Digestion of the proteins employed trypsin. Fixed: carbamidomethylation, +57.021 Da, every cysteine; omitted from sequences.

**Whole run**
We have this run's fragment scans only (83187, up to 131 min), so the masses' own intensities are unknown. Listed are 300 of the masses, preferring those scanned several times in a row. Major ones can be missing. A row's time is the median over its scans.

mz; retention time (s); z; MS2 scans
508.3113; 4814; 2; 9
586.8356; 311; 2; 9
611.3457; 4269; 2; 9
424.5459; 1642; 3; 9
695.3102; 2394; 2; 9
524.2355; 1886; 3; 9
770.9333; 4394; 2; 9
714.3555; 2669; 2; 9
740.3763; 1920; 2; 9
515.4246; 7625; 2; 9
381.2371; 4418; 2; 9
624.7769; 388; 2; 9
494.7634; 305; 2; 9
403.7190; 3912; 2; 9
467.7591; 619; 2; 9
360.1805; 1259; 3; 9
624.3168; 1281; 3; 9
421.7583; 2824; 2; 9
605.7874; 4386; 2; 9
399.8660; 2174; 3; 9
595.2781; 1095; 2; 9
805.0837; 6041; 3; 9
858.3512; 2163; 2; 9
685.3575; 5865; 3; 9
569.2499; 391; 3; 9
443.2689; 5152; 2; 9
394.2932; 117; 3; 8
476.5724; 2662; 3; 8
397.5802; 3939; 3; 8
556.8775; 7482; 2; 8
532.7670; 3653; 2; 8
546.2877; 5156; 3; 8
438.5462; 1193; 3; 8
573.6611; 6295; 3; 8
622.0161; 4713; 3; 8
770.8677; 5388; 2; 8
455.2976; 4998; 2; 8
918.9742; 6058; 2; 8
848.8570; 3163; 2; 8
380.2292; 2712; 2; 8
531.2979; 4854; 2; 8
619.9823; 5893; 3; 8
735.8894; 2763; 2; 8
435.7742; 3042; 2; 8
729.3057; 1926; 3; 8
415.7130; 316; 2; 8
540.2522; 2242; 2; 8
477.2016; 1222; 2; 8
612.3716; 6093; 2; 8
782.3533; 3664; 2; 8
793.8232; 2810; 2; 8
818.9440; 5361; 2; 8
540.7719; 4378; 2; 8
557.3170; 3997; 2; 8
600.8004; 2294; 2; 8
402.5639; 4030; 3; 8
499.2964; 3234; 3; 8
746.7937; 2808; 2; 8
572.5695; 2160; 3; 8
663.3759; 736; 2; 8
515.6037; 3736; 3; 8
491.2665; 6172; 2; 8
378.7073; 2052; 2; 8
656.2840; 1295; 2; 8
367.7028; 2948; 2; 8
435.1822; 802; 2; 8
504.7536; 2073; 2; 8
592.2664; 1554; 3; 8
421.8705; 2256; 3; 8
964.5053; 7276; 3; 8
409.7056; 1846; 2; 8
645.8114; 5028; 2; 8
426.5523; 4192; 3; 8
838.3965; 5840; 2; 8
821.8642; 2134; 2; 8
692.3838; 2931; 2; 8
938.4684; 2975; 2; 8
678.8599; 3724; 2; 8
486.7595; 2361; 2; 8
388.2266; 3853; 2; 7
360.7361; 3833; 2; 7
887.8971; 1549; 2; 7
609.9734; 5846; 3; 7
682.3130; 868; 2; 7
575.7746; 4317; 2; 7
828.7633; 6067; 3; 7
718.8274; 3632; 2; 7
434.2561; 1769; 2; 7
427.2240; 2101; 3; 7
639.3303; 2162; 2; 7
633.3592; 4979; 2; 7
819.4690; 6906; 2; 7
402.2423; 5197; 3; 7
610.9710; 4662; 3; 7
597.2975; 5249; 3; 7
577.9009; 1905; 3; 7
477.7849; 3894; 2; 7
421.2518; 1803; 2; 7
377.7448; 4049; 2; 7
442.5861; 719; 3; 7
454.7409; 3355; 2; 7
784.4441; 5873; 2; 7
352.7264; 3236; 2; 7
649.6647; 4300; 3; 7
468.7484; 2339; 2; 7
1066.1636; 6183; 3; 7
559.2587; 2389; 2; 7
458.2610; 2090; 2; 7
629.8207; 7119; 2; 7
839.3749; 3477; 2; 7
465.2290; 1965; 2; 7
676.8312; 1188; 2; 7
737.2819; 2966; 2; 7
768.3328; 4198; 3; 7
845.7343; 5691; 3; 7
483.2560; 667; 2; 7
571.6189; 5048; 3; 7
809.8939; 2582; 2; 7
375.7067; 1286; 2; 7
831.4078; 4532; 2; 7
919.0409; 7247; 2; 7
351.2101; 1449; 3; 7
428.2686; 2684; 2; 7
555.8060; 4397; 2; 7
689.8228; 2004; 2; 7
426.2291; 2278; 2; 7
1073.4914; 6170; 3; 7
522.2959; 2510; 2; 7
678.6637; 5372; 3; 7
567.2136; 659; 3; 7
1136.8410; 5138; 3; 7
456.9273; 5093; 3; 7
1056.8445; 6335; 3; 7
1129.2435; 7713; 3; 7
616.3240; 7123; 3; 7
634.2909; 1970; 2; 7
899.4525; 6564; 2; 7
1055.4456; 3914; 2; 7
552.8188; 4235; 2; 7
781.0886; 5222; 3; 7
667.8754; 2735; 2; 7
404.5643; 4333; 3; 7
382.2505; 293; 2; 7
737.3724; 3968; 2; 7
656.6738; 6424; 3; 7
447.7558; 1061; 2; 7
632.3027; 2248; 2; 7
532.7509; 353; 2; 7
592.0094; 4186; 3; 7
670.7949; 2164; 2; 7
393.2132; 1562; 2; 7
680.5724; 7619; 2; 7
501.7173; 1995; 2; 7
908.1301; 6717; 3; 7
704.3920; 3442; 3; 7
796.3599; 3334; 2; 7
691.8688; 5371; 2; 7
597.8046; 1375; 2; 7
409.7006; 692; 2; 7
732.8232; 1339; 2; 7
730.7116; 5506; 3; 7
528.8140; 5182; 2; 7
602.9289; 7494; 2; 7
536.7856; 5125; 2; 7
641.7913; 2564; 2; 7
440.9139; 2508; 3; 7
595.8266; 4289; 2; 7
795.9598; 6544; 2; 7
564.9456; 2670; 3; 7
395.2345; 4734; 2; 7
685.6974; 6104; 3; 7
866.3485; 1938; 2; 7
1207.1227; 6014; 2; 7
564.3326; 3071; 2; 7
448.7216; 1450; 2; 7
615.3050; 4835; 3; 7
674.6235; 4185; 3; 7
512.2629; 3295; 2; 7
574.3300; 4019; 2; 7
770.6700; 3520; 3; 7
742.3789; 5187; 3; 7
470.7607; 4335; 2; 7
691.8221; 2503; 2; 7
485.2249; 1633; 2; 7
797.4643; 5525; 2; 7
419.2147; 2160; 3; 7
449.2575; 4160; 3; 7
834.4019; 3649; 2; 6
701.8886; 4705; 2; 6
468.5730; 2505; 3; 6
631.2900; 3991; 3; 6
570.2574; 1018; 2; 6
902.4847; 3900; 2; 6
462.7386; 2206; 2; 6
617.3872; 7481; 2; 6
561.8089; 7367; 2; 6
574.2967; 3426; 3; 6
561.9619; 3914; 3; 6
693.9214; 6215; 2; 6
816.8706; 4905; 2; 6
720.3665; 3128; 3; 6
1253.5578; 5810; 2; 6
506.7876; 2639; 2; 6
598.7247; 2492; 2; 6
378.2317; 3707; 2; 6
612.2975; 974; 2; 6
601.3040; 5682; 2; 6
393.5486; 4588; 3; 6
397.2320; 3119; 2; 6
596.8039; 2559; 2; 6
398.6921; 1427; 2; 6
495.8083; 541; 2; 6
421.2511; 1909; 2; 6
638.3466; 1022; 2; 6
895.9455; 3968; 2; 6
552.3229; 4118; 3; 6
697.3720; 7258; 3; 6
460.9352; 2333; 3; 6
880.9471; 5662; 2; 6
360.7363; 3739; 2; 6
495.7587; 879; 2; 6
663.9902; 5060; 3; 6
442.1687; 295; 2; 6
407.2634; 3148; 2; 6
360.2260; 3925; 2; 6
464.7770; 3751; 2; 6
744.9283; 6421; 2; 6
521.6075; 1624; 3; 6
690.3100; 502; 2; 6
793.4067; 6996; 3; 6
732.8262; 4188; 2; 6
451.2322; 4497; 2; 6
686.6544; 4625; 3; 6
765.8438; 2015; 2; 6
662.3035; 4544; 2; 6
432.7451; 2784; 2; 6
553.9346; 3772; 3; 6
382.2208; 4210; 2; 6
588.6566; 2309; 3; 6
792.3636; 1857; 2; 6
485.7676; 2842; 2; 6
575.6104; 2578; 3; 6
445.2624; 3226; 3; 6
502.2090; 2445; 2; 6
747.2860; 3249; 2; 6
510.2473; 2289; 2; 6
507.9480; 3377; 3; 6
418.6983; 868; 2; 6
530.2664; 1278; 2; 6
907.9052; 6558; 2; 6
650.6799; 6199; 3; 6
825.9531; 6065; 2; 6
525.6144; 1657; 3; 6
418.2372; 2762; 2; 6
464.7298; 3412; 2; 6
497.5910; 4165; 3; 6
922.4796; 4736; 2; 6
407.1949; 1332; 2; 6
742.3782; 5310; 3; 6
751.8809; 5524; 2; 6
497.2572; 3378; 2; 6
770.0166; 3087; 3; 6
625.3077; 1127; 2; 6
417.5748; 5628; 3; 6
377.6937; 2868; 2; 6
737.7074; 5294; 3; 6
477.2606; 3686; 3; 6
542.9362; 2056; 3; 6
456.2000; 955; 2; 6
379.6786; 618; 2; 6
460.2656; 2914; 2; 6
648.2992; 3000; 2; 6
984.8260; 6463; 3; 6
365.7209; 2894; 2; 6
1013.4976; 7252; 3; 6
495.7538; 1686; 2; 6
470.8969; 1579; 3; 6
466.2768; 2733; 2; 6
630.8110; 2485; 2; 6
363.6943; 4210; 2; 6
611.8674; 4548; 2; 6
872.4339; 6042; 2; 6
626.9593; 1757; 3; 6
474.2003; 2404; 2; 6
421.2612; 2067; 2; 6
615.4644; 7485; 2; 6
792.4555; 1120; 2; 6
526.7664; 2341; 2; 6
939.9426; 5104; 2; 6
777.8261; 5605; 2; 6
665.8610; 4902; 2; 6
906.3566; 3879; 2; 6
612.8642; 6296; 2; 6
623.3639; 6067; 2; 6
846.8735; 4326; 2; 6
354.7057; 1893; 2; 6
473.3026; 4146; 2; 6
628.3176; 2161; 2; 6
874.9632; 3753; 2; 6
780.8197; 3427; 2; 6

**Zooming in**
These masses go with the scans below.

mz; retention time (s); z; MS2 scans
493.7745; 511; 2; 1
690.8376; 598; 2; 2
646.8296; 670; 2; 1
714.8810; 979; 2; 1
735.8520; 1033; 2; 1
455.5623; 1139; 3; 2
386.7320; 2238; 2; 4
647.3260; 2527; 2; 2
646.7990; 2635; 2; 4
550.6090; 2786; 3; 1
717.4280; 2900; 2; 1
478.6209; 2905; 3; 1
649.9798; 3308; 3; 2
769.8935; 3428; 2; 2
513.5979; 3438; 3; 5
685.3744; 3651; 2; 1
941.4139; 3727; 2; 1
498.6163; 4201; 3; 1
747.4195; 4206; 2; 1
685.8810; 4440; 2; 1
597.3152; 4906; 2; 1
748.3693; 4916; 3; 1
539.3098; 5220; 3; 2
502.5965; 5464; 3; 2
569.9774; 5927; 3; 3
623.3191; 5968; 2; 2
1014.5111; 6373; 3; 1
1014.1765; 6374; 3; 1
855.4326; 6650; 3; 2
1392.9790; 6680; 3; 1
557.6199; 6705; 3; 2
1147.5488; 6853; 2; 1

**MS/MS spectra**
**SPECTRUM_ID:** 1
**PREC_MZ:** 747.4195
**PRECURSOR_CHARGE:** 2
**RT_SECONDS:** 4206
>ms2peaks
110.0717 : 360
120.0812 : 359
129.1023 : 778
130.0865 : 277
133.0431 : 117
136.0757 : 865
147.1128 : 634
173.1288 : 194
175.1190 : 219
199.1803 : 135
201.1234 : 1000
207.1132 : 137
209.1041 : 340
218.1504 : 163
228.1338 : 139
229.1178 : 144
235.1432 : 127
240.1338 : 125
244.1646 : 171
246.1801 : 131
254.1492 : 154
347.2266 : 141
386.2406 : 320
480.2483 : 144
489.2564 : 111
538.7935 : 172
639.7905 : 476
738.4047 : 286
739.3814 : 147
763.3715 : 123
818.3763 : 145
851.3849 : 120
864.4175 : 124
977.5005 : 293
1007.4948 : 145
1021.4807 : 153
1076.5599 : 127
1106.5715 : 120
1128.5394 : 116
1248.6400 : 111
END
Peak annotations:
147.11	y(1)
246.18	y(2)
347.23	y(3)
763.37	b(7)
864.42	b(8)
977.50	b(9)
489.26	b(9)++
1076.56	b(10)
538.79	b(10)++
1248.64	b(12)
129.10	y(1)-H2O
130.09	y(1)-NH3
480.25	b(9)-H2O++
738.40	parent-H2O++
136.08	immonium Y
Matches:
1. RYASIGDTIVATVK, 99%

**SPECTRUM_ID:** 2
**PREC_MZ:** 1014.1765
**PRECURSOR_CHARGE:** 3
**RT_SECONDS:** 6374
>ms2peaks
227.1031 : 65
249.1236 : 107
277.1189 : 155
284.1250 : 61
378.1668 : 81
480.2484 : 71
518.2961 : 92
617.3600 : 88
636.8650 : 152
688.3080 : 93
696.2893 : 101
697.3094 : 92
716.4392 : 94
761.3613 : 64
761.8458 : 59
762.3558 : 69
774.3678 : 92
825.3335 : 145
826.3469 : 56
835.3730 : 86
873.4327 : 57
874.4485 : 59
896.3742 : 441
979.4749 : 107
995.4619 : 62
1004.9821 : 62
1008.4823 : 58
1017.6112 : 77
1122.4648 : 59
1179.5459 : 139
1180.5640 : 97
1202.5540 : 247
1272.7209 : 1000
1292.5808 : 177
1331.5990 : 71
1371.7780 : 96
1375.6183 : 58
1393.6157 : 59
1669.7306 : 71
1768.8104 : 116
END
Peak annotations:
518.30	y(5)
617.36	y(6)
716.44	y(7)
1017.61	y(10)
1272.72	y(13)
636.87	y(13)++
1371.78	y(14)
696.29	b(6)
825.33	b(7)
896.37	b(8)
1122.46	b(10)
1292.58	b(12)
1393.62	b(13)
697.31	b(13)++
1669.73	b(15)
835.37	b(15)++
1768.81	b(16)
1375.62	b(13)-H2O
688.31	b(13)-H2O++
761.85	b(14)-H2O++
1008.48	parent-NH3+++
227.10	internal-PE
249.12	internal-TF
277.12	internal-FE
284.13	internal-PEG
378.17	internal-TFE
Matches:
1. SHQDEVEAPEGITFEVPSATSIVVSGINK, 90%

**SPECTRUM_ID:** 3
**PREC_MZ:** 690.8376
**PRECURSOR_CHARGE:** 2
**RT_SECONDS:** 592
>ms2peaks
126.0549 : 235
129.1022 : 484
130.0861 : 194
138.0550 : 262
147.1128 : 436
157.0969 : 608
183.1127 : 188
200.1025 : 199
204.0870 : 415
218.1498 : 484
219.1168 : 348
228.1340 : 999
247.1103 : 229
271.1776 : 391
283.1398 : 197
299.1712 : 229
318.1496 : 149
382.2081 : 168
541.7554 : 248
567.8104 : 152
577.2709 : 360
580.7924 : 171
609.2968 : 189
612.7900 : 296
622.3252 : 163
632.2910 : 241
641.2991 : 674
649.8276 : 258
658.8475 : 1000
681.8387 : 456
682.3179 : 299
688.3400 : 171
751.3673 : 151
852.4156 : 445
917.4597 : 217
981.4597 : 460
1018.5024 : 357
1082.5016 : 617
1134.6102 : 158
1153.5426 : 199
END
Peak annotations:
147.11	y(1)
218.15	y(2)
622.33	y(5)
751.37	y(6)
852.42	y(7)
981.46	y(8)
1082.50	y(9)
541.76	y(9)++
1153.54	y(10)
577.27	y(10)++
612.79	y(11)++
641.30	y(12)++
157.10	b(2)
228.13	b(3)
299.17	b(4)
130.09	y(1)-NH3
917.46	y(8)-CH4SO
1018.50	y(9)-CH4SO
580.79	y(11)-CH4SO++
632.29	y(12)-H2O++
382.21	b(5)-H2O
129.10	a(2)
271.18	a(4)
681.84	parent-H2O++
682.32	parent-NH3++
200.10	internal-GAA
Matches:
1. VGAATETEM[+15.9949]KEAK, 99%

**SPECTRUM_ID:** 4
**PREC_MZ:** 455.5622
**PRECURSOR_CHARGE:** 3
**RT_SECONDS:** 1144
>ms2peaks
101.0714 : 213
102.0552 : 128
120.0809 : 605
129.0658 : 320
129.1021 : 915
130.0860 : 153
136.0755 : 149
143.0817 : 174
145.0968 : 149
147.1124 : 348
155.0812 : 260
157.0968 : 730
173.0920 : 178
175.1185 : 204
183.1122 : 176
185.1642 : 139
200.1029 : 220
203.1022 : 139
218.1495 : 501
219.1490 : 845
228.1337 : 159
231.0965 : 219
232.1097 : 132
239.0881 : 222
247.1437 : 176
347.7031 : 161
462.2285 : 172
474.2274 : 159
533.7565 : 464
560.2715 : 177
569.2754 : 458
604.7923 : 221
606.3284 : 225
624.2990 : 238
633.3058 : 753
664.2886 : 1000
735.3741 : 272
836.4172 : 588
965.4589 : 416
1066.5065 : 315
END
Compared with scan 3, this peptide measures about 16.00 Da lighter. Recurring here: that scan's b(2), b(3), y(1) and y(2). Shifted by that mass: scan 3's y(5) to 606.33, y(6) to 735.37, y(7) to 836.42, y(8) to 965.46, y(9) to 1066.51.
Peak annotations:
147.11	y(1)
218.15	y(2)
606.33	y(5)
735.37	y(6)
836.42	y(7)
965.46	y(8)
1066.51	y(9)
533.76	y(9)++
569.28	y(10)++
604.79	y(11)++
633.31	y(12)++
157.10	b(2)
228.13	b(3)
130.09	y(1)-NH3
474.23	y(8)-H2O++
560.27	y(10)-H2O++
624.30	y(12)-H2O++
129.10	a(2)
101.07	internal-GA-CO
129.07	internal-GA
143.08	internal-AA
145.10	internal-AT-CO
155.08	internal-AT-H2O
173.09	internal-AT
200.10	internal-GAA
203.10	internal-TE-CO
231.10	internal-TE
102.06	immonium E
Matches:
1. VGAATETEMKEAK, 99%

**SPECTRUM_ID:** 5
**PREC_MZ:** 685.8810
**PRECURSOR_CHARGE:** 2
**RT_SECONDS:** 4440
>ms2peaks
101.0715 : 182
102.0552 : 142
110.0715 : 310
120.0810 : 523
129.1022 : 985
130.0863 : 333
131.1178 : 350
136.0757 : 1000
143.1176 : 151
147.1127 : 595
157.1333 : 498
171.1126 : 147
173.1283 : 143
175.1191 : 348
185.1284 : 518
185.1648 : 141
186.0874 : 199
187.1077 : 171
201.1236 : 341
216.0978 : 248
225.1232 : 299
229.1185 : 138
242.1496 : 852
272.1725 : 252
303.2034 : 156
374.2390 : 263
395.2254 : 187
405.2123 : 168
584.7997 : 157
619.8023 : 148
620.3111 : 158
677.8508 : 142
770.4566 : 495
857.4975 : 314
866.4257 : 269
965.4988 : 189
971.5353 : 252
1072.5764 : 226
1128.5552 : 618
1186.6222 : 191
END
Peak annotations:
147.11	y(1)
303.20	y(3)
374.24	y(4)
770.46	y(7)
857.50	y(8)
971.54	y(9)
1072.58	y(10)
1186.62	y(11)
185.13	b(2)
129.10	y(1)-H2O
130.09	y(1)-NH3
866.43	b(8)-H2O
157.13	a(2)
242.15	internal-LAG
Matches:
1. IANTNSPWLAGVK, 90%

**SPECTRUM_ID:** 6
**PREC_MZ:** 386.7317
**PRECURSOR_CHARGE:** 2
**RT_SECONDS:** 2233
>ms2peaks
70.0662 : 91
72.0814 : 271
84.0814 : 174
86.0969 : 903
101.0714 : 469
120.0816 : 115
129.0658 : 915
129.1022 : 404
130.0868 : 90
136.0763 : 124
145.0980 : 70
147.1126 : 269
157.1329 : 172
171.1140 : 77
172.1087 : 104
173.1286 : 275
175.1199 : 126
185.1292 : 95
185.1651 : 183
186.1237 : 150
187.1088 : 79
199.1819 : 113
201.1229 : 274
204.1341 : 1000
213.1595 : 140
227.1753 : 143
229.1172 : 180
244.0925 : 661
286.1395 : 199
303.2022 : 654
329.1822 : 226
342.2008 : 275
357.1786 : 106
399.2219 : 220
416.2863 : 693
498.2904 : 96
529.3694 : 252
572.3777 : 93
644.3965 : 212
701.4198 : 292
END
Peak annotations:
147.11	y(1)
204.13	y(2)
303.20	y(3)
416.29	y(4)
529.37	y(5)
644.40	y(6)
701.42	y(7)
129.07	b(2)
244.09	b(3)
357.18	b(4)
129.10	y(1)-H2O
130.09	y(1)-NH3
186.12	y(2)-H2O
187.11	y(2)-NH3
101.07	a(2)
329.18	a(4)
185.17	internal-LV-CO
199.18	internal-IL-CO
201.12	internal-DI-CO
213.16	internal-LV
227.18	internal-IL
229.12	internal-DI
286.14	internal-GDI
342.20	internal-DIL
399.22	internal-GDIL
72.08	immonium V
84.08	immonium K-NH3
86.10	immonium L/I
Matches:
1. AGDILVGK, 99%

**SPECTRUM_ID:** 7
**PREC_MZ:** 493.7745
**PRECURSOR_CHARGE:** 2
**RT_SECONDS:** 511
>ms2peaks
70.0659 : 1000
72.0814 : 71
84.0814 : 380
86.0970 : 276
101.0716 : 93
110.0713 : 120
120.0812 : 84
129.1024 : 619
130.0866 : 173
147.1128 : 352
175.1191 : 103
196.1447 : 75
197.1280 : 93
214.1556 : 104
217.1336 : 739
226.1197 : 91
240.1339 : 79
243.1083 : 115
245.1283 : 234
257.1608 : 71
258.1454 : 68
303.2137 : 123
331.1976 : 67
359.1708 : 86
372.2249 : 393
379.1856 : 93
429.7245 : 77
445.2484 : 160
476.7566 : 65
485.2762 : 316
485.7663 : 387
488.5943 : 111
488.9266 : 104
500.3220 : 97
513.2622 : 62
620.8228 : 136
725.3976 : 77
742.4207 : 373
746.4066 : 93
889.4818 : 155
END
Peak annotations:
147.11	y(1)
372.22	y(3)
500.32	y(4)
742.42	y(6)
889.48	y(7)
445.25	y(7)++
245.13	b(2)
359.17	b(3)
129.10	y(1)-H2O
130.09	y(1)-NH3
257.16	y(2)-H2O
258.15	y(2)-NH3
725.40	y(6)-NH3
217.13	a(2)
226.12	internal-PQ
243.11	internal-NQ
70.07	immonium P
84.08	immonium K-NH3
101.07	immonium Q
120.08	immonium F
Matches:
1. PFNQKPQK, 99%

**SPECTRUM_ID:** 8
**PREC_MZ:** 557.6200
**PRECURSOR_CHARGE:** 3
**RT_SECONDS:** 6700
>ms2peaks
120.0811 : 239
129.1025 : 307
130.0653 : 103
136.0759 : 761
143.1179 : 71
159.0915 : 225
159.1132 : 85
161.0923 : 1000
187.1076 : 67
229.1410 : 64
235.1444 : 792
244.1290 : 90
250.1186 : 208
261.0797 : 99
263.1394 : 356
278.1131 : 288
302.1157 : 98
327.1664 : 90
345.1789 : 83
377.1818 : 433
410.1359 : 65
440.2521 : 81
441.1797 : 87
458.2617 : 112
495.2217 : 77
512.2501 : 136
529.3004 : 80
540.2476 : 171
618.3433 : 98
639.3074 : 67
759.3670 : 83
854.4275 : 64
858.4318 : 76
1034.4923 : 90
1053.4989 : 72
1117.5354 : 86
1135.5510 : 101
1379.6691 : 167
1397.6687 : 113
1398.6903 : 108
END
Peak annotations:
161.09	y(2)
618.34	y(6)
263.14	b(2)
377.18	b(3)
540.25	b(4)
639.31	b(5)
1053.50	b(8)
1397.67	b(11)
1379.67	b(11)-H2O
235.14	a(2)
512.25	a(4)
244.13	internal-KD
250.12	internal-YN-CO
278.11	internal-YN
302.12	internal-DW
327.17	internal-KDT-H2O
345.18	internal-KDT
458.26	internal-IKDT
136.08	immonium Y
159.09	immonium W
Matches:
1. VYNYVDWIKDTIAA, 99%

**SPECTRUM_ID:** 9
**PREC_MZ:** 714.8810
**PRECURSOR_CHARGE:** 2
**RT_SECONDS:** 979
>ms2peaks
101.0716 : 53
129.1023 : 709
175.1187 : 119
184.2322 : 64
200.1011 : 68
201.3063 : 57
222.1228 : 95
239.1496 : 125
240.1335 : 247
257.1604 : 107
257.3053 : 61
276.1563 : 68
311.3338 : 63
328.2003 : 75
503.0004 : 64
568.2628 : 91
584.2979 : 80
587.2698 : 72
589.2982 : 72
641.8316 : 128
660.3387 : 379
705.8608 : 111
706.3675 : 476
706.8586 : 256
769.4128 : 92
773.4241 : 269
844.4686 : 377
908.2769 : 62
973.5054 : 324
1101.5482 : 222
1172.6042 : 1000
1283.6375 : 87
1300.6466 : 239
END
Peak annotations:
175.12	y(1)
589.30	y(5)
660.34	y(6)
773.42	y(7)
844.47	y(8)
973.51	y(9)
1101.55	y(10)
1172.60	y(11)
1300.65	y(12)
257.16	b(2)
328.20	b(3)
769.41	b(7)
1283.64	y(12)-NH3
641.83	y(12)-H2O++
239.15	b(2)-H2O
240.13	b(2)-NH3
568.26	b(5)-NH3
706.37	parent-NH3++
200.10	internal-QA
101.07	immonium Q
Matches:
1. KQAQEAIANQATR, 99%

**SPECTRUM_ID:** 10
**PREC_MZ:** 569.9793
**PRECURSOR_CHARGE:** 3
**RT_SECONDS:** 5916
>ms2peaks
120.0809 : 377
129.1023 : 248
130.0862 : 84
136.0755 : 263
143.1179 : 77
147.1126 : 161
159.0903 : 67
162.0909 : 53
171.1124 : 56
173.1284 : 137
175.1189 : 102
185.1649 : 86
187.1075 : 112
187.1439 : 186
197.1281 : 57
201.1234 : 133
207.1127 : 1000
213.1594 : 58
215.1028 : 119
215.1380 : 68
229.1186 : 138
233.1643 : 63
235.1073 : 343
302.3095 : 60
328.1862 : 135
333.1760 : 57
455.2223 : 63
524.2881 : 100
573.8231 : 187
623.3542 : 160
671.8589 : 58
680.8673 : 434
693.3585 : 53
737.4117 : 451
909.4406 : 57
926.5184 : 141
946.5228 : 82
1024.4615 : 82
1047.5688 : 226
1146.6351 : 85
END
Peak annotations:
147.11	y(1)
333.18	y(3)
946.52	y(8)
1047.57	y(9)
524.29	y(9)++
1146.64	y(10)
573.82	y(10)++
623.35	y(11)++
680.87	y(12)++
737.41	y(13)++
235.11	b(2)
129.10	y(1)-H2O
130.09	y(1)-NH3
671.86	y(12)-H2O++
207.11	a(2)
173.13	internal-VT-CO
187.11	internal-DV-CO
201.12	internal-VT
215.10	internal-DV
229.12	internal-ID
328.19	internal-IDV
120.08	immonium F
Matches:
1. SFIDVVTDELKKGEK, 99%

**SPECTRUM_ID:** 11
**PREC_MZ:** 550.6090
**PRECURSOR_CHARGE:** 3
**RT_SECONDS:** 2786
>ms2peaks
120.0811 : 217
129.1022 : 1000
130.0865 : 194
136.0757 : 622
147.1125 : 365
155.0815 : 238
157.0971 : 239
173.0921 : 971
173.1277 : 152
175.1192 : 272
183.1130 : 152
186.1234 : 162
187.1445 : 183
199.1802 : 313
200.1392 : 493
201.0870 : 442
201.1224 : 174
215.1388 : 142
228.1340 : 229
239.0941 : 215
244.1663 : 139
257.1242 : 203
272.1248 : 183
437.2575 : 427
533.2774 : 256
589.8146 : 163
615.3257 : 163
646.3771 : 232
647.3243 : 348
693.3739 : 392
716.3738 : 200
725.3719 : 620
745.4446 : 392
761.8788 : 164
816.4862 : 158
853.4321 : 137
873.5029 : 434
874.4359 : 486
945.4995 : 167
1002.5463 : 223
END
Peak annotations:
175.12	y(1)
533.28	y(9)++
589.81	y(10)++
647.32	y(11)++
725.37	y(13)++
201.09	b(2)
615.33	y(11)-CH4SO++
693.37	y(13)-CH4SO++
716.37	y(13)-H2O++
173.09	a(2)
272.12	internal-GVD
Matches:
1. AEGVDLSTDKM[+15.9949]ALQR, 90%

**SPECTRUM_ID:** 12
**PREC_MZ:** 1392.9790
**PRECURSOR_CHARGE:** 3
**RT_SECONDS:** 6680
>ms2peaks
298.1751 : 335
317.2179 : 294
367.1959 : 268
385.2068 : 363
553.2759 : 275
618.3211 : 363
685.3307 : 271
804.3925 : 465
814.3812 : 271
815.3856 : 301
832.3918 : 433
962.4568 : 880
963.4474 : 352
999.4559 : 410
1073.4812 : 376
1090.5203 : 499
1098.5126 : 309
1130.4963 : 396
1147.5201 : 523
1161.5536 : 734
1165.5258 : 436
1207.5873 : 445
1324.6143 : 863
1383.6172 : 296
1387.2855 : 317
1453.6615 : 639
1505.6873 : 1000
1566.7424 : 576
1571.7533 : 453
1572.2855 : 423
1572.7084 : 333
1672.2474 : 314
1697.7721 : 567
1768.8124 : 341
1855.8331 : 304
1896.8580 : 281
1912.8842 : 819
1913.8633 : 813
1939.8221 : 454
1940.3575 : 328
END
Peak annotations:
317.22	y(3)
618.32	y(5)
804.39	y(7)
962.46	y(9)
1090.52	y(10)
1161.55	y(11)
1324.61	y(12)
1453.66	y(13)
1566.74	y(14)
1697.77	y(15)
1768.81	y(16)
1855.83	y(17)
1912.88	y(18)
1505.69	y(27)++
1672.25	y(30)++
298.18	b(3)
385.21	b(4)
685.33	b(6)
832.39	b(7)
1165.53	b(10)
1073.48	y(10)-NH3
367.20	b(4)-H2O
553.28	b(5)-H2O
814.38	b(7)-H2O
815.39	b(7)-NH3
1147.52	b(10)-H2O
Matches:
1. TPVSWNFTTMPSEEWKNQVGSAMLEYAQGTGEWDAVK at M+2, 99%

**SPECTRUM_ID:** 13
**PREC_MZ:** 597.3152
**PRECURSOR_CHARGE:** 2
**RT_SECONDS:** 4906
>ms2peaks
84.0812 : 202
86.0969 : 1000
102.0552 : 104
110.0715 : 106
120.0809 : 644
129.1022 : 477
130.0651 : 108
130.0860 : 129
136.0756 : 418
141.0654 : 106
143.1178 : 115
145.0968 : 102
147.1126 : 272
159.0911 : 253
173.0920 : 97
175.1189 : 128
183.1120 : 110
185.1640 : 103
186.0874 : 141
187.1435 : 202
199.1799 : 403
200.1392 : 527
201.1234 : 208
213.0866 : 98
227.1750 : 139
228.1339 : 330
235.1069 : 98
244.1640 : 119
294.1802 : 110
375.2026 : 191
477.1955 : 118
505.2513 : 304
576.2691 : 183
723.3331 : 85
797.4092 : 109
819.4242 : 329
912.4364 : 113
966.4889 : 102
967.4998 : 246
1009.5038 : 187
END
Peak annotations:
147.11	y(1)
244.16	y(2)
819.42	y(7)
966.49	y(8)
228.13	b(2)
375.20	b(3)
129.10	y(1)-H2O
130.09	y(1)-NH3
200.14	a(2)
477.20	internal-PYSE
576.27	internal-PYSEV
84.08	immonium K-NH3
86.10	immonium L/I
102.06	immonium E
120.08	immonium F
136.08	immonium Y
Matches:
1. NLFPYSEVPK, 60%

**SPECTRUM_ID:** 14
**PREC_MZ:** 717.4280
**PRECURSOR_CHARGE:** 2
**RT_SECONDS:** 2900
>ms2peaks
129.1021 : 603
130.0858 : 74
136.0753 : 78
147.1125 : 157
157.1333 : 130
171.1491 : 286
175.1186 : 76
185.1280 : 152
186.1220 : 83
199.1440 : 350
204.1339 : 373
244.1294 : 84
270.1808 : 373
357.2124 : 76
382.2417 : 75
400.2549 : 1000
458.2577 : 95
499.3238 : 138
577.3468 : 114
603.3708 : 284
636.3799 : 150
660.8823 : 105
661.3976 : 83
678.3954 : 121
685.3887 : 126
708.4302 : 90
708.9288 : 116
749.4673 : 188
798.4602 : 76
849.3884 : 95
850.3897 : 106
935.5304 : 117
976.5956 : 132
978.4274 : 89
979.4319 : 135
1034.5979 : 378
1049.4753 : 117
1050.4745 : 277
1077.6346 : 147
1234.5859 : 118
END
Peak annotations:
147.11	y(1)
204.13	y(2)
400.25	y(4)
499.32	y(5)
636.38	y(6)
749.47	y(7)
976.60	y(9)
1077.63	y(10)
603.37	y(11)++
660.88	y(12)++
357.21	b(3)
458.26	b(4)
685.39	b(6)
798.46	b(7)
935.53	b(8)
1034.60	b(9)
129.10	y(1)-H2O
130.09	y(1)-NH3
186.12	y(2)-H2O
382.24	y(4)-H2O
708.43	parent-H2O++
244.13	internal-DK
708.93	parent-H2O++ M+1
Matches:
1. LDKTNIIHVPVGK, 99%

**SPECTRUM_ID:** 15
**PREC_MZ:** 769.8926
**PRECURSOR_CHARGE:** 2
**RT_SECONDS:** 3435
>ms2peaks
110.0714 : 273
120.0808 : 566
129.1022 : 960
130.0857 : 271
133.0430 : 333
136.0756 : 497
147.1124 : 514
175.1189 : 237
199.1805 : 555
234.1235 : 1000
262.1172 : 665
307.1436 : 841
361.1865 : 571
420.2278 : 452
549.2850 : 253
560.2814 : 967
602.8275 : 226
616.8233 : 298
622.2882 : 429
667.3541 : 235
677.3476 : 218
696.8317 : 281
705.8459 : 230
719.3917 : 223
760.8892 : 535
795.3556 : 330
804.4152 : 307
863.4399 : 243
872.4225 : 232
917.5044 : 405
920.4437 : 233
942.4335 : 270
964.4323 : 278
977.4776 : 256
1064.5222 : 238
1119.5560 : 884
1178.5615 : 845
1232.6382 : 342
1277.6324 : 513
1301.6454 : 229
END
Peak annotations:
147.11	y(1)
307.14	y(2)
420.23	y(3)
622.29	y(5)
872.42	y(7)
667.35	b(5)
804.42	b(6)
917.50	b(7)
1119.56	b(9)
560.28	b(9)++
1232.64	b(10)
616.82	b(10)++
696.83	b(11)++
129.10	y(1)-H2O
130.09	y(1)-NH3
760.89	parent-H2O++
110.07	immonium H
120.08	immonium F
133.04	immonium C(cam)
136.08	immonium Y
Matches:
1. TRFVYHLSDLCK, 99%

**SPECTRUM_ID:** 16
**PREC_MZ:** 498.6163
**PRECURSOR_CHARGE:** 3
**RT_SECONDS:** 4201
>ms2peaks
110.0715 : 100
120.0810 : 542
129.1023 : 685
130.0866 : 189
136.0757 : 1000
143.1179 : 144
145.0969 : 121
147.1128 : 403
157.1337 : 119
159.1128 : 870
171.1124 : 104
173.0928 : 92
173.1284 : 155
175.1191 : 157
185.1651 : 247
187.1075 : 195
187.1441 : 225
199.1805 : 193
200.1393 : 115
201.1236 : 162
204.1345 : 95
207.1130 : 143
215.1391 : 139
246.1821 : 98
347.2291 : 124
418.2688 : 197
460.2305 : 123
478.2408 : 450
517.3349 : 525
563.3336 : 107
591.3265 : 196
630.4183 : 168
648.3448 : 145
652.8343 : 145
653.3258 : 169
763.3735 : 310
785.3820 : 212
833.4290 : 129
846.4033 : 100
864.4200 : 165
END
Same neutral mass as scan 1, at another charge and at about the same time. Recurring here: that scan's b(7), b(8), y(1), y(2) and y(3).
Peak annotations:
147.11	y(1)
246.18	y(2)
347.23	y(3)
418.27	y(4)
517.33	y(5)
630.42	y(6)
478.24	b(4)
591.33	b(5)
648.34	b(6)
763.37	b(7)
864.42	b(8)
129.10	y(1)-H2O
130.09	y(1)-NH3
201.12	y(4)-NH3++
460.23	b(4)-H2O
846.40	b(8)-H2O
563.33	a(5)
143.12	internal-IG-CO
145.10	internal-AT-CO
171.11	internal-IG
173.09	internal-AT
187.14	internal-TI-CO
215.14	internal-TI
136.08	immonium Y
Matches:
1. RYASIGDTIVATVK, 99%

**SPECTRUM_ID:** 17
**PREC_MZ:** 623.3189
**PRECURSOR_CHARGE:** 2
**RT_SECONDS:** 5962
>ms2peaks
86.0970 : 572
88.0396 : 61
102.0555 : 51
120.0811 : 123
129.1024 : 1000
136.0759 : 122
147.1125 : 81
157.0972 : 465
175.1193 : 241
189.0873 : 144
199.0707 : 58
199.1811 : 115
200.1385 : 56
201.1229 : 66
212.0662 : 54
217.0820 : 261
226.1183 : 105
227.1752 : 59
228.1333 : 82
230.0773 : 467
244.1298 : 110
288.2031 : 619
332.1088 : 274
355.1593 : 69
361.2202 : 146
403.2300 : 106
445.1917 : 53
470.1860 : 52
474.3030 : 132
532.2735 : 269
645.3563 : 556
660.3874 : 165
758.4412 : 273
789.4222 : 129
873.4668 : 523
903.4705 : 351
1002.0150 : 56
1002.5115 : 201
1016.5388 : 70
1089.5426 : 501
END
Peak annotations:
175.12	y(1)
361.22	y(3)
474.30	y(4)
660.39	y(5)
789.42	y(6)
903.47	y(7)
230.08	b(2)
212.07	b(2)-H2O
88.04	a(1)
86.10	immonium L/I
102.06	immonium E
Matches:
1. DNINEWLSVR, 90%

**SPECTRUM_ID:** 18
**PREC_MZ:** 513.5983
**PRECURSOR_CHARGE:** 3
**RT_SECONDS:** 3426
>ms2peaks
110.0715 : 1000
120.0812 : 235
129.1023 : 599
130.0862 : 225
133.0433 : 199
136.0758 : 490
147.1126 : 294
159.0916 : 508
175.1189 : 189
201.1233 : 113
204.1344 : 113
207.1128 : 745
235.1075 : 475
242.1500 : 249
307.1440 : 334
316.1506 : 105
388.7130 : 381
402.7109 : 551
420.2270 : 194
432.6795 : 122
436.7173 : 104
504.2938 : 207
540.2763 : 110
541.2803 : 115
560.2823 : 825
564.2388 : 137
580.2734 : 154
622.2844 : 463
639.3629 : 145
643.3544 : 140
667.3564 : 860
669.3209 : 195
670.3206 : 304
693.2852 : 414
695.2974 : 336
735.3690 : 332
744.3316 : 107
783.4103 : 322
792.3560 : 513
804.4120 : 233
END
Same neutral mass as scan 15, in a different charge state and at about the same time. The peaks in common include scan 15's b(5), b(6), b(9)++, y(1), y(2), y(3) and y(5).
Peak annotations:
147.11	y(1)
307.14	y(2)
420.23	y(3)
622.28	y(5)
735.37	y(6)
436.72	y(7)++
504.29	b(4)
667.36	b(5)
804.41	b(6)
402.71	b(6)++
560.28	b(9)++
129.10	y(1)-H2O
130.09	y(1)-NH3
639.36	a(5)
201.12	internal-LS
316.15	internal-LSD
110.07	immonium H
120.08	immonium F
133.04	immonium C(cam)
136.08	immonium Y
Matches:
1. TRFVYHLSDLCK, 99%

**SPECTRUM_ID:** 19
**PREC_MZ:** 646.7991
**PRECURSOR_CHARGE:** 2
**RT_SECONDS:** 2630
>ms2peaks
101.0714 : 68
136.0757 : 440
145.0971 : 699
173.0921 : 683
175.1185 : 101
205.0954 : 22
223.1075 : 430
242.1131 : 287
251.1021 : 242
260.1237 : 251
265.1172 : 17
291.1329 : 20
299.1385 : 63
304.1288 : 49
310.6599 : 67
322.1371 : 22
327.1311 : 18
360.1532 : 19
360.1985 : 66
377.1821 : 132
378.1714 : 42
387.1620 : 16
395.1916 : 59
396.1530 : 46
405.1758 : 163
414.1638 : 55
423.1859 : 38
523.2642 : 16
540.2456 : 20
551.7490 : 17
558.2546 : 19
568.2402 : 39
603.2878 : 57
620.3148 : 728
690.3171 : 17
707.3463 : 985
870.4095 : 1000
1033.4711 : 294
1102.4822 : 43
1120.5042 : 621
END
Peak annotations:
175.12	y(1)
360.20	y(3)
523.26	y(4)
620.31	y(5)
310.66	y(5)++
707.35	y(6)
870.41	y(7)
1033.47	y(8)
1120.50	y(9)
173.09	b(2)
260.12	b(3)
423.19	b(4)
603.29	y(5)-NH3
690.32	y(6)-NH3
551.75	y(9)-H2O++
242.11	b(3)-H2O
405.18	b(4)-H2O
568.24	b(5)-H2O
145.10	a(2)
395.19	a(4)
223.11	internal-SY-CO
251.10	internal-SY
299.14	internal-YY-CO
304.13	internal-ASY-H2O
322.14	internal-ASY
327.13	internal-YY
396.15	internal-SYY-H2O
414.16	internal-SYY
101.07	immonium Q
136.08	immonium Y
Matches:
1. TASYYSPYGQR, 99%

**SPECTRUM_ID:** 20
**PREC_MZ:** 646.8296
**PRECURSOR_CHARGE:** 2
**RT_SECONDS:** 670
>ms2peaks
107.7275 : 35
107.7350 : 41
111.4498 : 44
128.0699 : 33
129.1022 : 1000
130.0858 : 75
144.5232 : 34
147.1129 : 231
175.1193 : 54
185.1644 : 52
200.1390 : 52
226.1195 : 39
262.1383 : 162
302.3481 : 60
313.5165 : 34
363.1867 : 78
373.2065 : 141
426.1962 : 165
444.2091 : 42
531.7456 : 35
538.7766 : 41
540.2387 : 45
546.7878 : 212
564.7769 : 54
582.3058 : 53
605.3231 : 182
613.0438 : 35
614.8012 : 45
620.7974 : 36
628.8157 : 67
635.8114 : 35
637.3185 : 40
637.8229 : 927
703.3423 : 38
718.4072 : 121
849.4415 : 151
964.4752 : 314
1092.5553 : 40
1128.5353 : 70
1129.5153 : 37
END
Peak annotations:
147.11	y(1)
262.14	y(2)
363.19	y(3)
605.32	y(5)
718.41	y(6)
849.44	y(7)
964.48	y(8)
546.79	y(9)++
582.31	y(10)++
444.21	b(4)
129.10	y(1)-H2O
130.09	y(1)-NH3
426.20	b(4)-H2O
1128.54	b(10)-H2O
1129.52	b(10)-NH3
637.82	parent-H2O++
200.14	internal-AK
Matches:
1. EAKDMINKTDK, 99%

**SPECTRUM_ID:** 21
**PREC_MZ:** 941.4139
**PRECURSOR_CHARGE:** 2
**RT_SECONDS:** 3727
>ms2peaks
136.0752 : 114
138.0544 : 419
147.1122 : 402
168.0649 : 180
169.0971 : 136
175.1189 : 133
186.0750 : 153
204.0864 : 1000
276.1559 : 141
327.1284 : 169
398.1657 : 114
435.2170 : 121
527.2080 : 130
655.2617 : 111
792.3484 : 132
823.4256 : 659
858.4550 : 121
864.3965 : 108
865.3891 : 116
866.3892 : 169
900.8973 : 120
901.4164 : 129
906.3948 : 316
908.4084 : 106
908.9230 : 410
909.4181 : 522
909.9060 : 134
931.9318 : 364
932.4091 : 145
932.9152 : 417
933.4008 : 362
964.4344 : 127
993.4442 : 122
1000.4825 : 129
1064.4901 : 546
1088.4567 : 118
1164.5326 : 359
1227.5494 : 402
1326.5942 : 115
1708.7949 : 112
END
Peak annotations:
147.11	y(1)
276.16	y(2)
865.39	y(7)
993.44	y(8)
1064.49	y(9)
1227.55	y(10)
169.10	b(2)
398.17	b(4)
527.21	b(5)
655.26	b(6)
1088.46	b(10)
932.41	parent-H2O++
327.13	internal-PND
136.08	immonium Y
Matches:
1. APNDEQYAQAM[+15.9949]EELEK, 99%

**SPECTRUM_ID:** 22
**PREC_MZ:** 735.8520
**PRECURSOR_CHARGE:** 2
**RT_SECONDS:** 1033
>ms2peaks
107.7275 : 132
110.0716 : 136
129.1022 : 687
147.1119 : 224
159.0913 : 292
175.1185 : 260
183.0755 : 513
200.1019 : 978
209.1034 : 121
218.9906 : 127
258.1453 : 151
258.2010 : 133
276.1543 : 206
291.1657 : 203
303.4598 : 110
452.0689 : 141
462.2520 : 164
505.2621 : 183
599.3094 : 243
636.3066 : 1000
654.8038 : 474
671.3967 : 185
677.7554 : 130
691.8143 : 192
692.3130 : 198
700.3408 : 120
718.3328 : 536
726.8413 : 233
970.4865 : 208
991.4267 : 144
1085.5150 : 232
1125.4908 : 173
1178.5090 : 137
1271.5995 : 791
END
Peak annotations:
147.11	y(1)
276.15	y(2)
462.25	y(4)
599.31	y(5)
970.49	y(8)
1085.52	y(9)
1271.60	y(10)
636.31	y(10)++
700.34	y(11)++
200.10	b(2)
129.10	y(1)-H2O
258.15	y(2)-H2O
691.81	y(11)-NH3++
183.08	b(2)-NH3
991.43	b(8)-H2O
1178.51	b(10)-NH3
726.84	parent-H2O++
110.07	immonium H
159.09	immonium W
692.31	y(11)-NH3++ M+1
Matches:
1. AQWDNEKHSVEK, 99%

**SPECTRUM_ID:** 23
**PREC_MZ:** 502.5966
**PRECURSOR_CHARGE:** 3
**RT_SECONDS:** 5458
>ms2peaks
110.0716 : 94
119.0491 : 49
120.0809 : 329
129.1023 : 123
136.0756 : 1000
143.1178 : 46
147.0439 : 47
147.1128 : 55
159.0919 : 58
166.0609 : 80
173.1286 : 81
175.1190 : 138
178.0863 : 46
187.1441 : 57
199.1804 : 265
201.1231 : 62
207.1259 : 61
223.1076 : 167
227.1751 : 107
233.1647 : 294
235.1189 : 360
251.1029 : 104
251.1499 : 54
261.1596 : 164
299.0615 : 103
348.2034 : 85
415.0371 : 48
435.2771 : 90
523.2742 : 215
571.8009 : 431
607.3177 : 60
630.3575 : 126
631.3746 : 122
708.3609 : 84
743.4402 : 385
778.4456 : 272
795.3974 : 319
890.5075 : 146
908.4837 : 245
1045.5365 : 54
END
Peak annotations:
175.12	y(1)
435.28	y(3)
607.32	y(5)
708.36	y(6)
795.40	y(7)
908.48	y(8)
1045.54	y(9)
523.27	y(9)++
571.80	y(10)++
251.10	b(2)
223.11	a(2)
173.13	internal-SI-CO
201.12	internal-SI
207.13	internal-PH-CO
233.16	internal-IF-CO
235.12	internal-PH
251.15	internal-HI
261.16	internal-IF
348.20	internal-IPH
110.07	immonium H
120.08	immonium F
136.08	immonium Y
Matches:
1. YSIPHISTGDIFR, 99%

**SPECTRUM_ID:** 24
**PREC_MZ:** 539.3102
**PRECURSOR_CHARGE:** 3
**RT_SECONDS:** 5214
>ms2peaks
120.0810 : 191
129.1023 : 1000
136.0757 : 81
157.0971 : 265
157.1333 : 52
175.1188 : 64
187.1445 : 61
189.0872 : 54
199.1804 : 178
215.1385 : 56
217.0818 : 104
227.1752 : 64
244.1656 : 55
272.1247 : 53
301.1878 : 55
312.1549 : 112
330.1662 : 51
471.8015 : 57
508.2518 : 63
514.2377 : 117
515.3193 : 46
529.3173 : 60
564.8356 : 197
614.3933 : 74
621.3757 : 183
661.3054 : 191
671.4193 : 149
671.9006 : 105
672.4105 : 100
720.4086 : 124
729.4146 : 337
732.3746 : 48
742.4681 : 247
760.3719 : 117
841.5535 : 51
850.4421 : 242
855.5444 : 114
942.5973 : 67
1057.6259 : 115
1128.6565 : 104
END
Peak annotations:
244.17	y(2)
301.19	y(3)
515.32	y(5)
614.39	y(6)
841.55	y(8)
942.60	y(9)
471.80	y(9)++
1057.63	y(10)
529.32	y(10)++
1128.66	y(11)
564.84	y(11)++
621.38	y(12)++
671.90	y(13)++
729.41	y(14)++
157.10	b(2)
272.12	b(3)
720.41	y(14)-H2O++
129.10	a(2)
187.14	internal-TL-CO
189.09	internal-DT-CO
215.14	internal-TL
217.08	internal-DT
312.15	internal-DTL-H2O
330.17	internal-DTL
Matches:
1. GVDTLADTVKVTLGPK at M+2, 99%

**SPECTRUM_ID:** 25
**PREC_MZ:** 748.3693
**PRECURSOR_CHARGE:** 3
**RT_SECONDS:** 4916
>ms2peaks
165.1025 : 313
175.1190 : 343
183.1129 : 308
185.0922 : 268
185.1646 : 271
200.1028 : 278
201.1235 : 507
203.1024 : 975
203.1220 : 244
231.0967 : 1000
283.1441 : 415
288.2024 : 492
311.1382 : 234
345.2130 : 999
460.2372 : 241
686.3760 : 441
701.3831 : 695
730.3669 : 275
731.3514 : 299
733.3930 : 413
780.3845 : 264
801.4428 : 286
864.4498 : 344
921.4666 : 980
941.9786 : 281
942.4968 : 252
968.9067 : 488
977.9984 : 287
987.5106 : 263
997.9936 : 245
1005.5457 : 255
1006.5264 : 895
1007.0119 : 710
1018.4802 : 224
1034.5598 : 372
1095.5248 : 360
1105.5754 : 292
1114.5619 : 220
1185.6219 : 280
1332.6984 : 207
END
Peak annotations:
345.21	y(3)
460.24	y(4)
701.38	y(7)
864.45	y(8)
921.47	y(9)
1034.56	y(10)
1332.70	y(13)
941.98	y(18)++
231.10	b(2)
997.99	y(19)-NH3++
203.10	a(2)
Matches:
1. TEESDGYKAVQLGYGAIDPTK at M+1, 90%

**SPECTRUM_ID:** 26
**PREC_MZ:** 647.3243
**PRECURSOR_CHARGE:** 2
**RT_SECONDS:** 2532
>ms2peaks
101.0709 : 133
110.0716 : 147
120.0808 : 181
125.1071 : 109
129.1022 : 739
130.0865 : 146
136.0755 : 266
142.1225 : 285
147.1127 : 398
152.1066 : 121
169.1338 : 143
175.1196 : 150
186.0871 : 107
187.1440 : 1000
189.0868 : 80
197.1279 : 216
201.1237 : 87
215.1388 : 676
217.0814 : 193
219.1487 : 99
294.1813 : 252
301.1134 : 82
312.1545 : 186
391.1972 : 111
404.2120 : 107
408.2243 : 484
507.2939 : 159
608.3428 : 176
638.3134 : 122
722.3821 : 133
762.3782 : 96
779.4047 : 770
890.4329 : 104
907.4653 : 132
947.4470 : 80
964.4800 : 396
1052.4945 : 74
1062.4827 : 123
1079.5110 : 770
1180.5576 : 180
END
Peak annotations:
147.11	y(1)
294.18	y(2)
408.22	y(3)
507.29	y(4)
608.34	y(5)
722.38	y(6)
779.40	y(7)
907.47	y(8)
964.48	y(9)
1079.51	y(10)
1180.56	y(11)
215.14	b(2)
129.10	y(1)-H2O
130.09	y(1)-NH3
391.20	y(3)-NH3
762.38	y(7)-NH3
890.43	y(8)-NH3
1062.48	y(10)-NH3
197.13	b(2)-H2O
312.15	b(3)-H2O
187.14	a(2)
638.31	parent-H2O++
186.09	internal-GQ
189.09	internal-TD-CO
201.12	internal-TV
217.08	internal-TD
301.11	internal-DGQ
101.07	immonium Q
120.08	immonium F
Matches:
1. LTDGQGNTVNFK, 99%

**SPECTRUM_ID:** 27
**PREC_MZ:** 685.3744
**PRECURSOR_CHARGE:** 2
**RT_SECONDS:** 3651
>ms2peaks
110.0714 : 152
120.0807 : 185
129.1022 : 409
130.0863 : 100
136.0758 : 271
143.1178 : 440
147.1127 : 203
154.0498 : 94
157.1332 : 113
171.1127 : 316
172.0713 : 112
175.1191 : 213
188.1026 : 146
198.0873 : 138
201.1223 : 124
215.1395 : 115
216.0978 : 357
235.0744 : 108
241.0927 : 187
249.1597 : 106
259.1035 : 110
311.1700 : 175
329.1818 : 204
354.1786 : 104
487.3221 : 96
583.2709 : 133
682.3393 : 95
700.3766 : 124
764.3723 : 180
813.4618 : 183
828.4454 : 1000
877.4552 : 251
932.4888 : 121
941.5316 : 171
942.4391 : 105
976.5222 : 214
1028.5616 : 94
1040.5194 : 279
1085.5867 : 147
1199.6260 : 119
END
Peak annotations:
147.11	y(1)
487.32	y(5)
828.45	y(8)
941.53	y(9)
1028.56	y(10)
1085.59	y(11)
1199.63	y(12)
171.11	b(2)
129.10	y(1)-H2O
130.09	y(1)-NH3
143.12	a(2)
241.09	internal-NGS-H2O
259.10	internal-NGS
583.27	internal-PEDGAL
Matches:
1. AVNGSLPEDGALVK, 90%
Likely also present: NTLYLQM[+15.9949]NSLR [z=2] - y(1) 175.12, b(2) 216.10, b(3) 329.18, y(6) 764.37, y(7) 877.46, y(8) 1040.52

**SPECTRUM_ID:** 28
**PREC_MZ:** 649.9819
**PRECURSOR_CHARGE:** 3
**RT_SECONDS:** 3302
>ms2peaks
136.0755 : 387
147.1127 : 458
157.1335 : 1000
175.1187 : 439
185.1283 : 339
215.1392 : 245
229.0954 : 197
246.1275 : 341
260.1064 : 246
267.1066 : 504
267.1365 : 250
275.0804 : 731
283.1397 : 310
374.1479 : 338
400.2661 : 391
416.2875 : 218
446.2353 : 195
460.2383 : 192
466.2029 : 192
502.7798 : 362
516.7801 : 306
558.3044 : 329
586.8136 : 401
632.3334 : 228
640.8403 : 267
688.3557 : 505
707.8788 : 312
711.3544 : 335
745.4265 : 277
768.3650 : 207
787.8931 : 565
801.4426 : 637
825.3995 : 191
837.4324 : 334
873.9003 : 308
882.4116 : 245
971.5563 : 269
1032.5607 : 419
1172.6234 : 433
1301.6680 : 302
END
Peak annotations:
175.12	y(1)
400.27	y(3)
688.36	y(5)
801.44	y(6)
971.56	y(8)
558.30	y(10)++
1172.62	y(11)
586.81	y(11)++
1301.67	y(12)
707.88	y(13)++
787.89	y(14)++
837.43	y(15)++
275.08	b(2)
374.15	b(3)
260.11	internal-CV
Matches:
1. NCVCLEGGSGIICQPKR, 90%

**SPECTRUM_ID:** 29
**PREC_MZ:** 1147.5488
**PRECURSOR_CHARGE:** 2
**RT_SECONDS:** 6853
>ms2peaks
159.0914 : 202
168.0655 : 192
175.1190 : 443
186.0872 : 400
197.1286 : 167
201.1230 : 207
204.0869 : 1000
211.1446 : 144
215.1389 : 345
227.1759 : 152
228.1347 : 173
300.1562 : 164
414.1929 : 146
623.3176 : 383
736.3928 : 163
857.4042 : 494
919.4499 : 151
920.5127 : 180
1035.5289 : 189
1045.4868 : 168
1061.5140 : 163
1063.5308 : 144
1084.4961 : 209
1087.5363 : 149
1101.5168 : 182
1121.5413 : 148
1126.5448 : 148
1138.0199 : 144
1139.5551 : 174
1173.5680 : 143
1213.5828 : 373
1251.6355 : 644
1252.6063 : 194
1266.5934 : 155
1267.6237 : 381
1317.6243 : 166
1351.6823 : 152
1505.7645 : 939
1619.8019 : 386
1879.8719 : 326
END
Peak annotations:
175.12	y(1)
623.32	y(5)
736.39	y(6)
920.51	y(8)
1035.53	y(9)
1505.76	y(13)
1619.80	y(14)
1879.87	y(16)
186.09	b(2)
414.19	b(4)
1045.49	y(18)-H2O++
1138.02	parent-H2O++
300.16	internal-AN[+0.9840]I
Matches:
1. NAN[+0.9840]IMENPEMLDALIGVYER at M+1, 85%

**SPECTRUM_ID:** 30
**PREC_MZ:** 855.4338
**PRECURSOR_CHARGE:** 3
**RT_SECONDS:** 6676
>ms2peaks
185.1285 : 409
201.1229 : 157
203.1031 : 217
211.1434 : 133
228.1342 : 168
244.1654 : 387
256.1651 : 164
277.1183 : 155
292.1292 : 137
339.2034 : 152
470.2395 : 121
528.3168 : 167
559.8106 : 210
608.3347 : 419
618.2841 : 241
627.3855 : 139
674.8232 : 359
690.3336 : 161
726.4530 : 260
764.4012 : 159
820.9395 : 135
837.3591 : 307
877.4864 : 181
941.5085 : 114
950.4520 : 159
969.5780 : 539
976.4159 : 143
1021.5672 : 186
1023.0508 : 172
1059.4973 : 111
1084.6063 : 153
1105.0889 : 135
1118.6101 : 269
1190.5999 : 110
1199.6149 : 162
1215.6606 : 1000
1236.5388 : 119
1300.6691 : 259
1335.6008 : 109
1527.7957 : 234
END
Peak annotations:
244.17	y(2)
528.32	y(6)
627.39	y(7)
726.45	y(8)
277.12	b(2)
976.42	b(9)
1236.54	b(11)
1335.60	b(12)
Matches:
1. FEPSGDLETPYVFEQVVVGGAVPK, 90%

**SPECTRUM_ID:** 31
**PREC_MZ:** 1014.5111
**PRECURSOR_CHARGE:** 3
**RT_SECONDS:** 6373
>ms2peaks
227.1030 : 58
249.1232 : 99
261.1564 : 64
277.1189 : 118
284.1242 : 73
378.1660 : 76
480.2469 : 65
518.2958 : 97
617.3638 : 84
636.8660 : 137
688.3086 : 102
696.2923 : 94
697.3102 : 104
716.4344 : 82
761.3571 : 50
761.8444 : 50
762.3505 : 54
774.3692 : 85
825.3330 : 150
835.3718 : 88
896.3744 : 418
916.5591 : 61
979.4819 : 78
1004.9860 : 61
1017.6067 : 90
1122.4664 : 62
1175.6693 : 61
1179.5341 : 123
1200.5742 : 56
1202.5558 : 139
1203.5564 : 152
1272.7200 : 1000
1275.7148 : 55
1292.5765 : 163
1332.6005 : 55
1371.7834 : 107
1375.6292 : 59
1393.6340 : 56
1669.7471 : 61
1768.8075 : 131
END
Peak annotations:
261.16	y(2)
518.30	y(5)
617.36	y(6)
716.43	y(7)
916.56	y(9)
1017.61	y(10)
1175.67	y(12)
1272.72	y(13)
636.87	y(13)++
1371.78	y(14)
696.29	b(6)
825.33	b(7)
896.37	b(8)
1122.47	b(10)
1292.58	b(12)
1393.63	b(13)
697.31	b(13)++
1669.75	b(15)
835.37	b(15)++
1768.81	b(16)
1375.63	b(13)-H2O
688.31	b(13)-H2O++
761.84	b(14)-H2O++
762.35	b(14)-NH3++
1203.56	b(23)-H2O++
227.10	internal-PE
249.12	internal-TF
277.12	internal-FE
284.12	internal-PEG
378.17	internal-TFE
Matches:
1. SHQDEVEAPEGITFEVPSATSIVVSGINK at M+1, 99%

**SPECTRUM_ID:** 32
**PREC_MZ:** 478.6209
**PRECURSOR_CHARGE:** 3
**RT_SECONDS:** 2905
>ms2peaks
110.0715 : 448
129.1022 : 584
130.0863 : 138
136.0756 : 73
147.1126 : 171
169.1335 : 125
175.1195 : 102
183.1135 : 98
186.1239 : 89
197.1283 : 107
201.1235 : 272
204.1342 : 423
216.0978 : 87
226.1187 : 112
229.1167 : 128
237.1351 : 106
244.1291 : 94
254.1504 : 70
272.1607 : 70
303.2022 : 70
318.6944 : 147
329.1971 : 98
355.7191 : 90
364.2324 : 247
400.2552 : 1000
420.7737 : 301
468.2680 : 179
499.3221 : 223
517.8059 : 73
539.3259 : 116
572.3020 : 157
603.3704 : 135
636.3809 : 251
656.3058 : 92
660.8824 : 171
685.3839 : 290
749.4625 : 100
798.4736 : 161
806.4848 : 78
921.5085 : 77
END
Same neutral mass as scan 14, at another charge and at about the same time. Shared peaks include scan 14's y(1), y(2), y(4), y(5), y(6), y(7), y(11)++ and y(12)++.
Peak annotations:
147.11	y(1)
204.13	y(2)
303.20	y(3)
400.26	y(4)
499.32	y(5)
636.38	y(6)
318.69	y(6)++
749.46	y(7)
539.33	y(10)++
603.37	y(11)++
660.88	y(12)++
229.12	b(2)
572.30	b(5)
685.38	b(6)
798.47	b(7)
468.27	b(8)++
517.81	b(9)++
129.10	y(1)-H2O
130.09	y(1)-NH3
186.12	y(2)-H2O
201.12	a(2)
169.13	internal-VP-CO
197.13	internal-VP
216.10	internal-TN
237.14	internal-HV
244.13	internal-DK
254.15	internal-PVG
364.23	internal-IIH
110.07	immonium H
Matches:
1. LDKTNIIHVPVGK, 99%

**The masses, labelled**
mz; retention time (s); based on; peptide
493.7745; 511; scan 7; PFNQKPQK
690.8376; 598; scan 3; VGAATETEM[+15.9949]KEAK
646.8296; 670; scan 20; EAKDMINKTDK
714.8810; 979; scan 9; KQAQEAIANQATR
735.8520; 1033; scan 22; AQWDNEKHSVEK
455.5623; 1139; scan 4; VGAATETEMKEAK
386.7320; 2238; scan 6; AGDILVGK
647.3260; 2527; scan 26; LTDGQGNTVNFK
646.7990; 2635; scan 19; TASYYSPYGQR
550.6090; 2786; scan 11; AEGVDLSTDKM[+15.9949]ALQR
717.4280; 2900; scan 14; LDKTNIIHVPVGK
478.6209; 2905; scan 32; LDKTNIIHVPVGK
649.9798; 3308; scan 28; NCVCLEGGSGIICQPKR
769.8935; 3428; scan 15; TRFVYHLSDLCK
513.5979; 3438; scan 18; TRFVYHLSDLCK
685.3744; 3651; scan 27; AVNGSLPEDGALVK
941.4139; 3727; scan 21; APNDEQYAQAM[+15.9949]EELEK
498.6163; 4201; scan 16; RYASIGDTIVATVK
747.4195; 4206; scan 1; RYASIGDTIVATVK
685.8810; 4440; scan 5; IANTNSPWLAGVK
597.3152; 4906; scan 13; NLFPYSEVPK (uncertain)
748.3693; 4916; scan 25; TEESDGYKAVQLGYGAIDPTK at M+1
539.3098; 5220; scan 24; GVDTLADTVKVTLGPK at M+2
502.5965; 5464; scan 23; YSIPHISTGDIFR
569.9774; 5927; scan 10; SFIDVVTDELKKGEK
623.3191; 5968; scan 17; DNINEWLSVR
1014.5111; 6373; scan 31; SHQDEVEAPEGITFEVPSATSIVVSGINK at M+1
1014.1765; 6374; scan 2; SHQDEVEAPEGITFEVPSATSIVVSGINK
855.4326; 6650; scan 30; FEPSGDLETPYVFEQVVVGGAVPK
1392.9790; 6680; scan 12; TPVSWNFTTMPSEEWKNQVGSAMLEYAQGTGEWDAVK at M+2
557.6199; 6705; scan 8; VYNYVDWIKDTIAA
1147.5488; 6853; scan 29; NAN[+0.9840]IMENPEMLDALIGVYER at M+1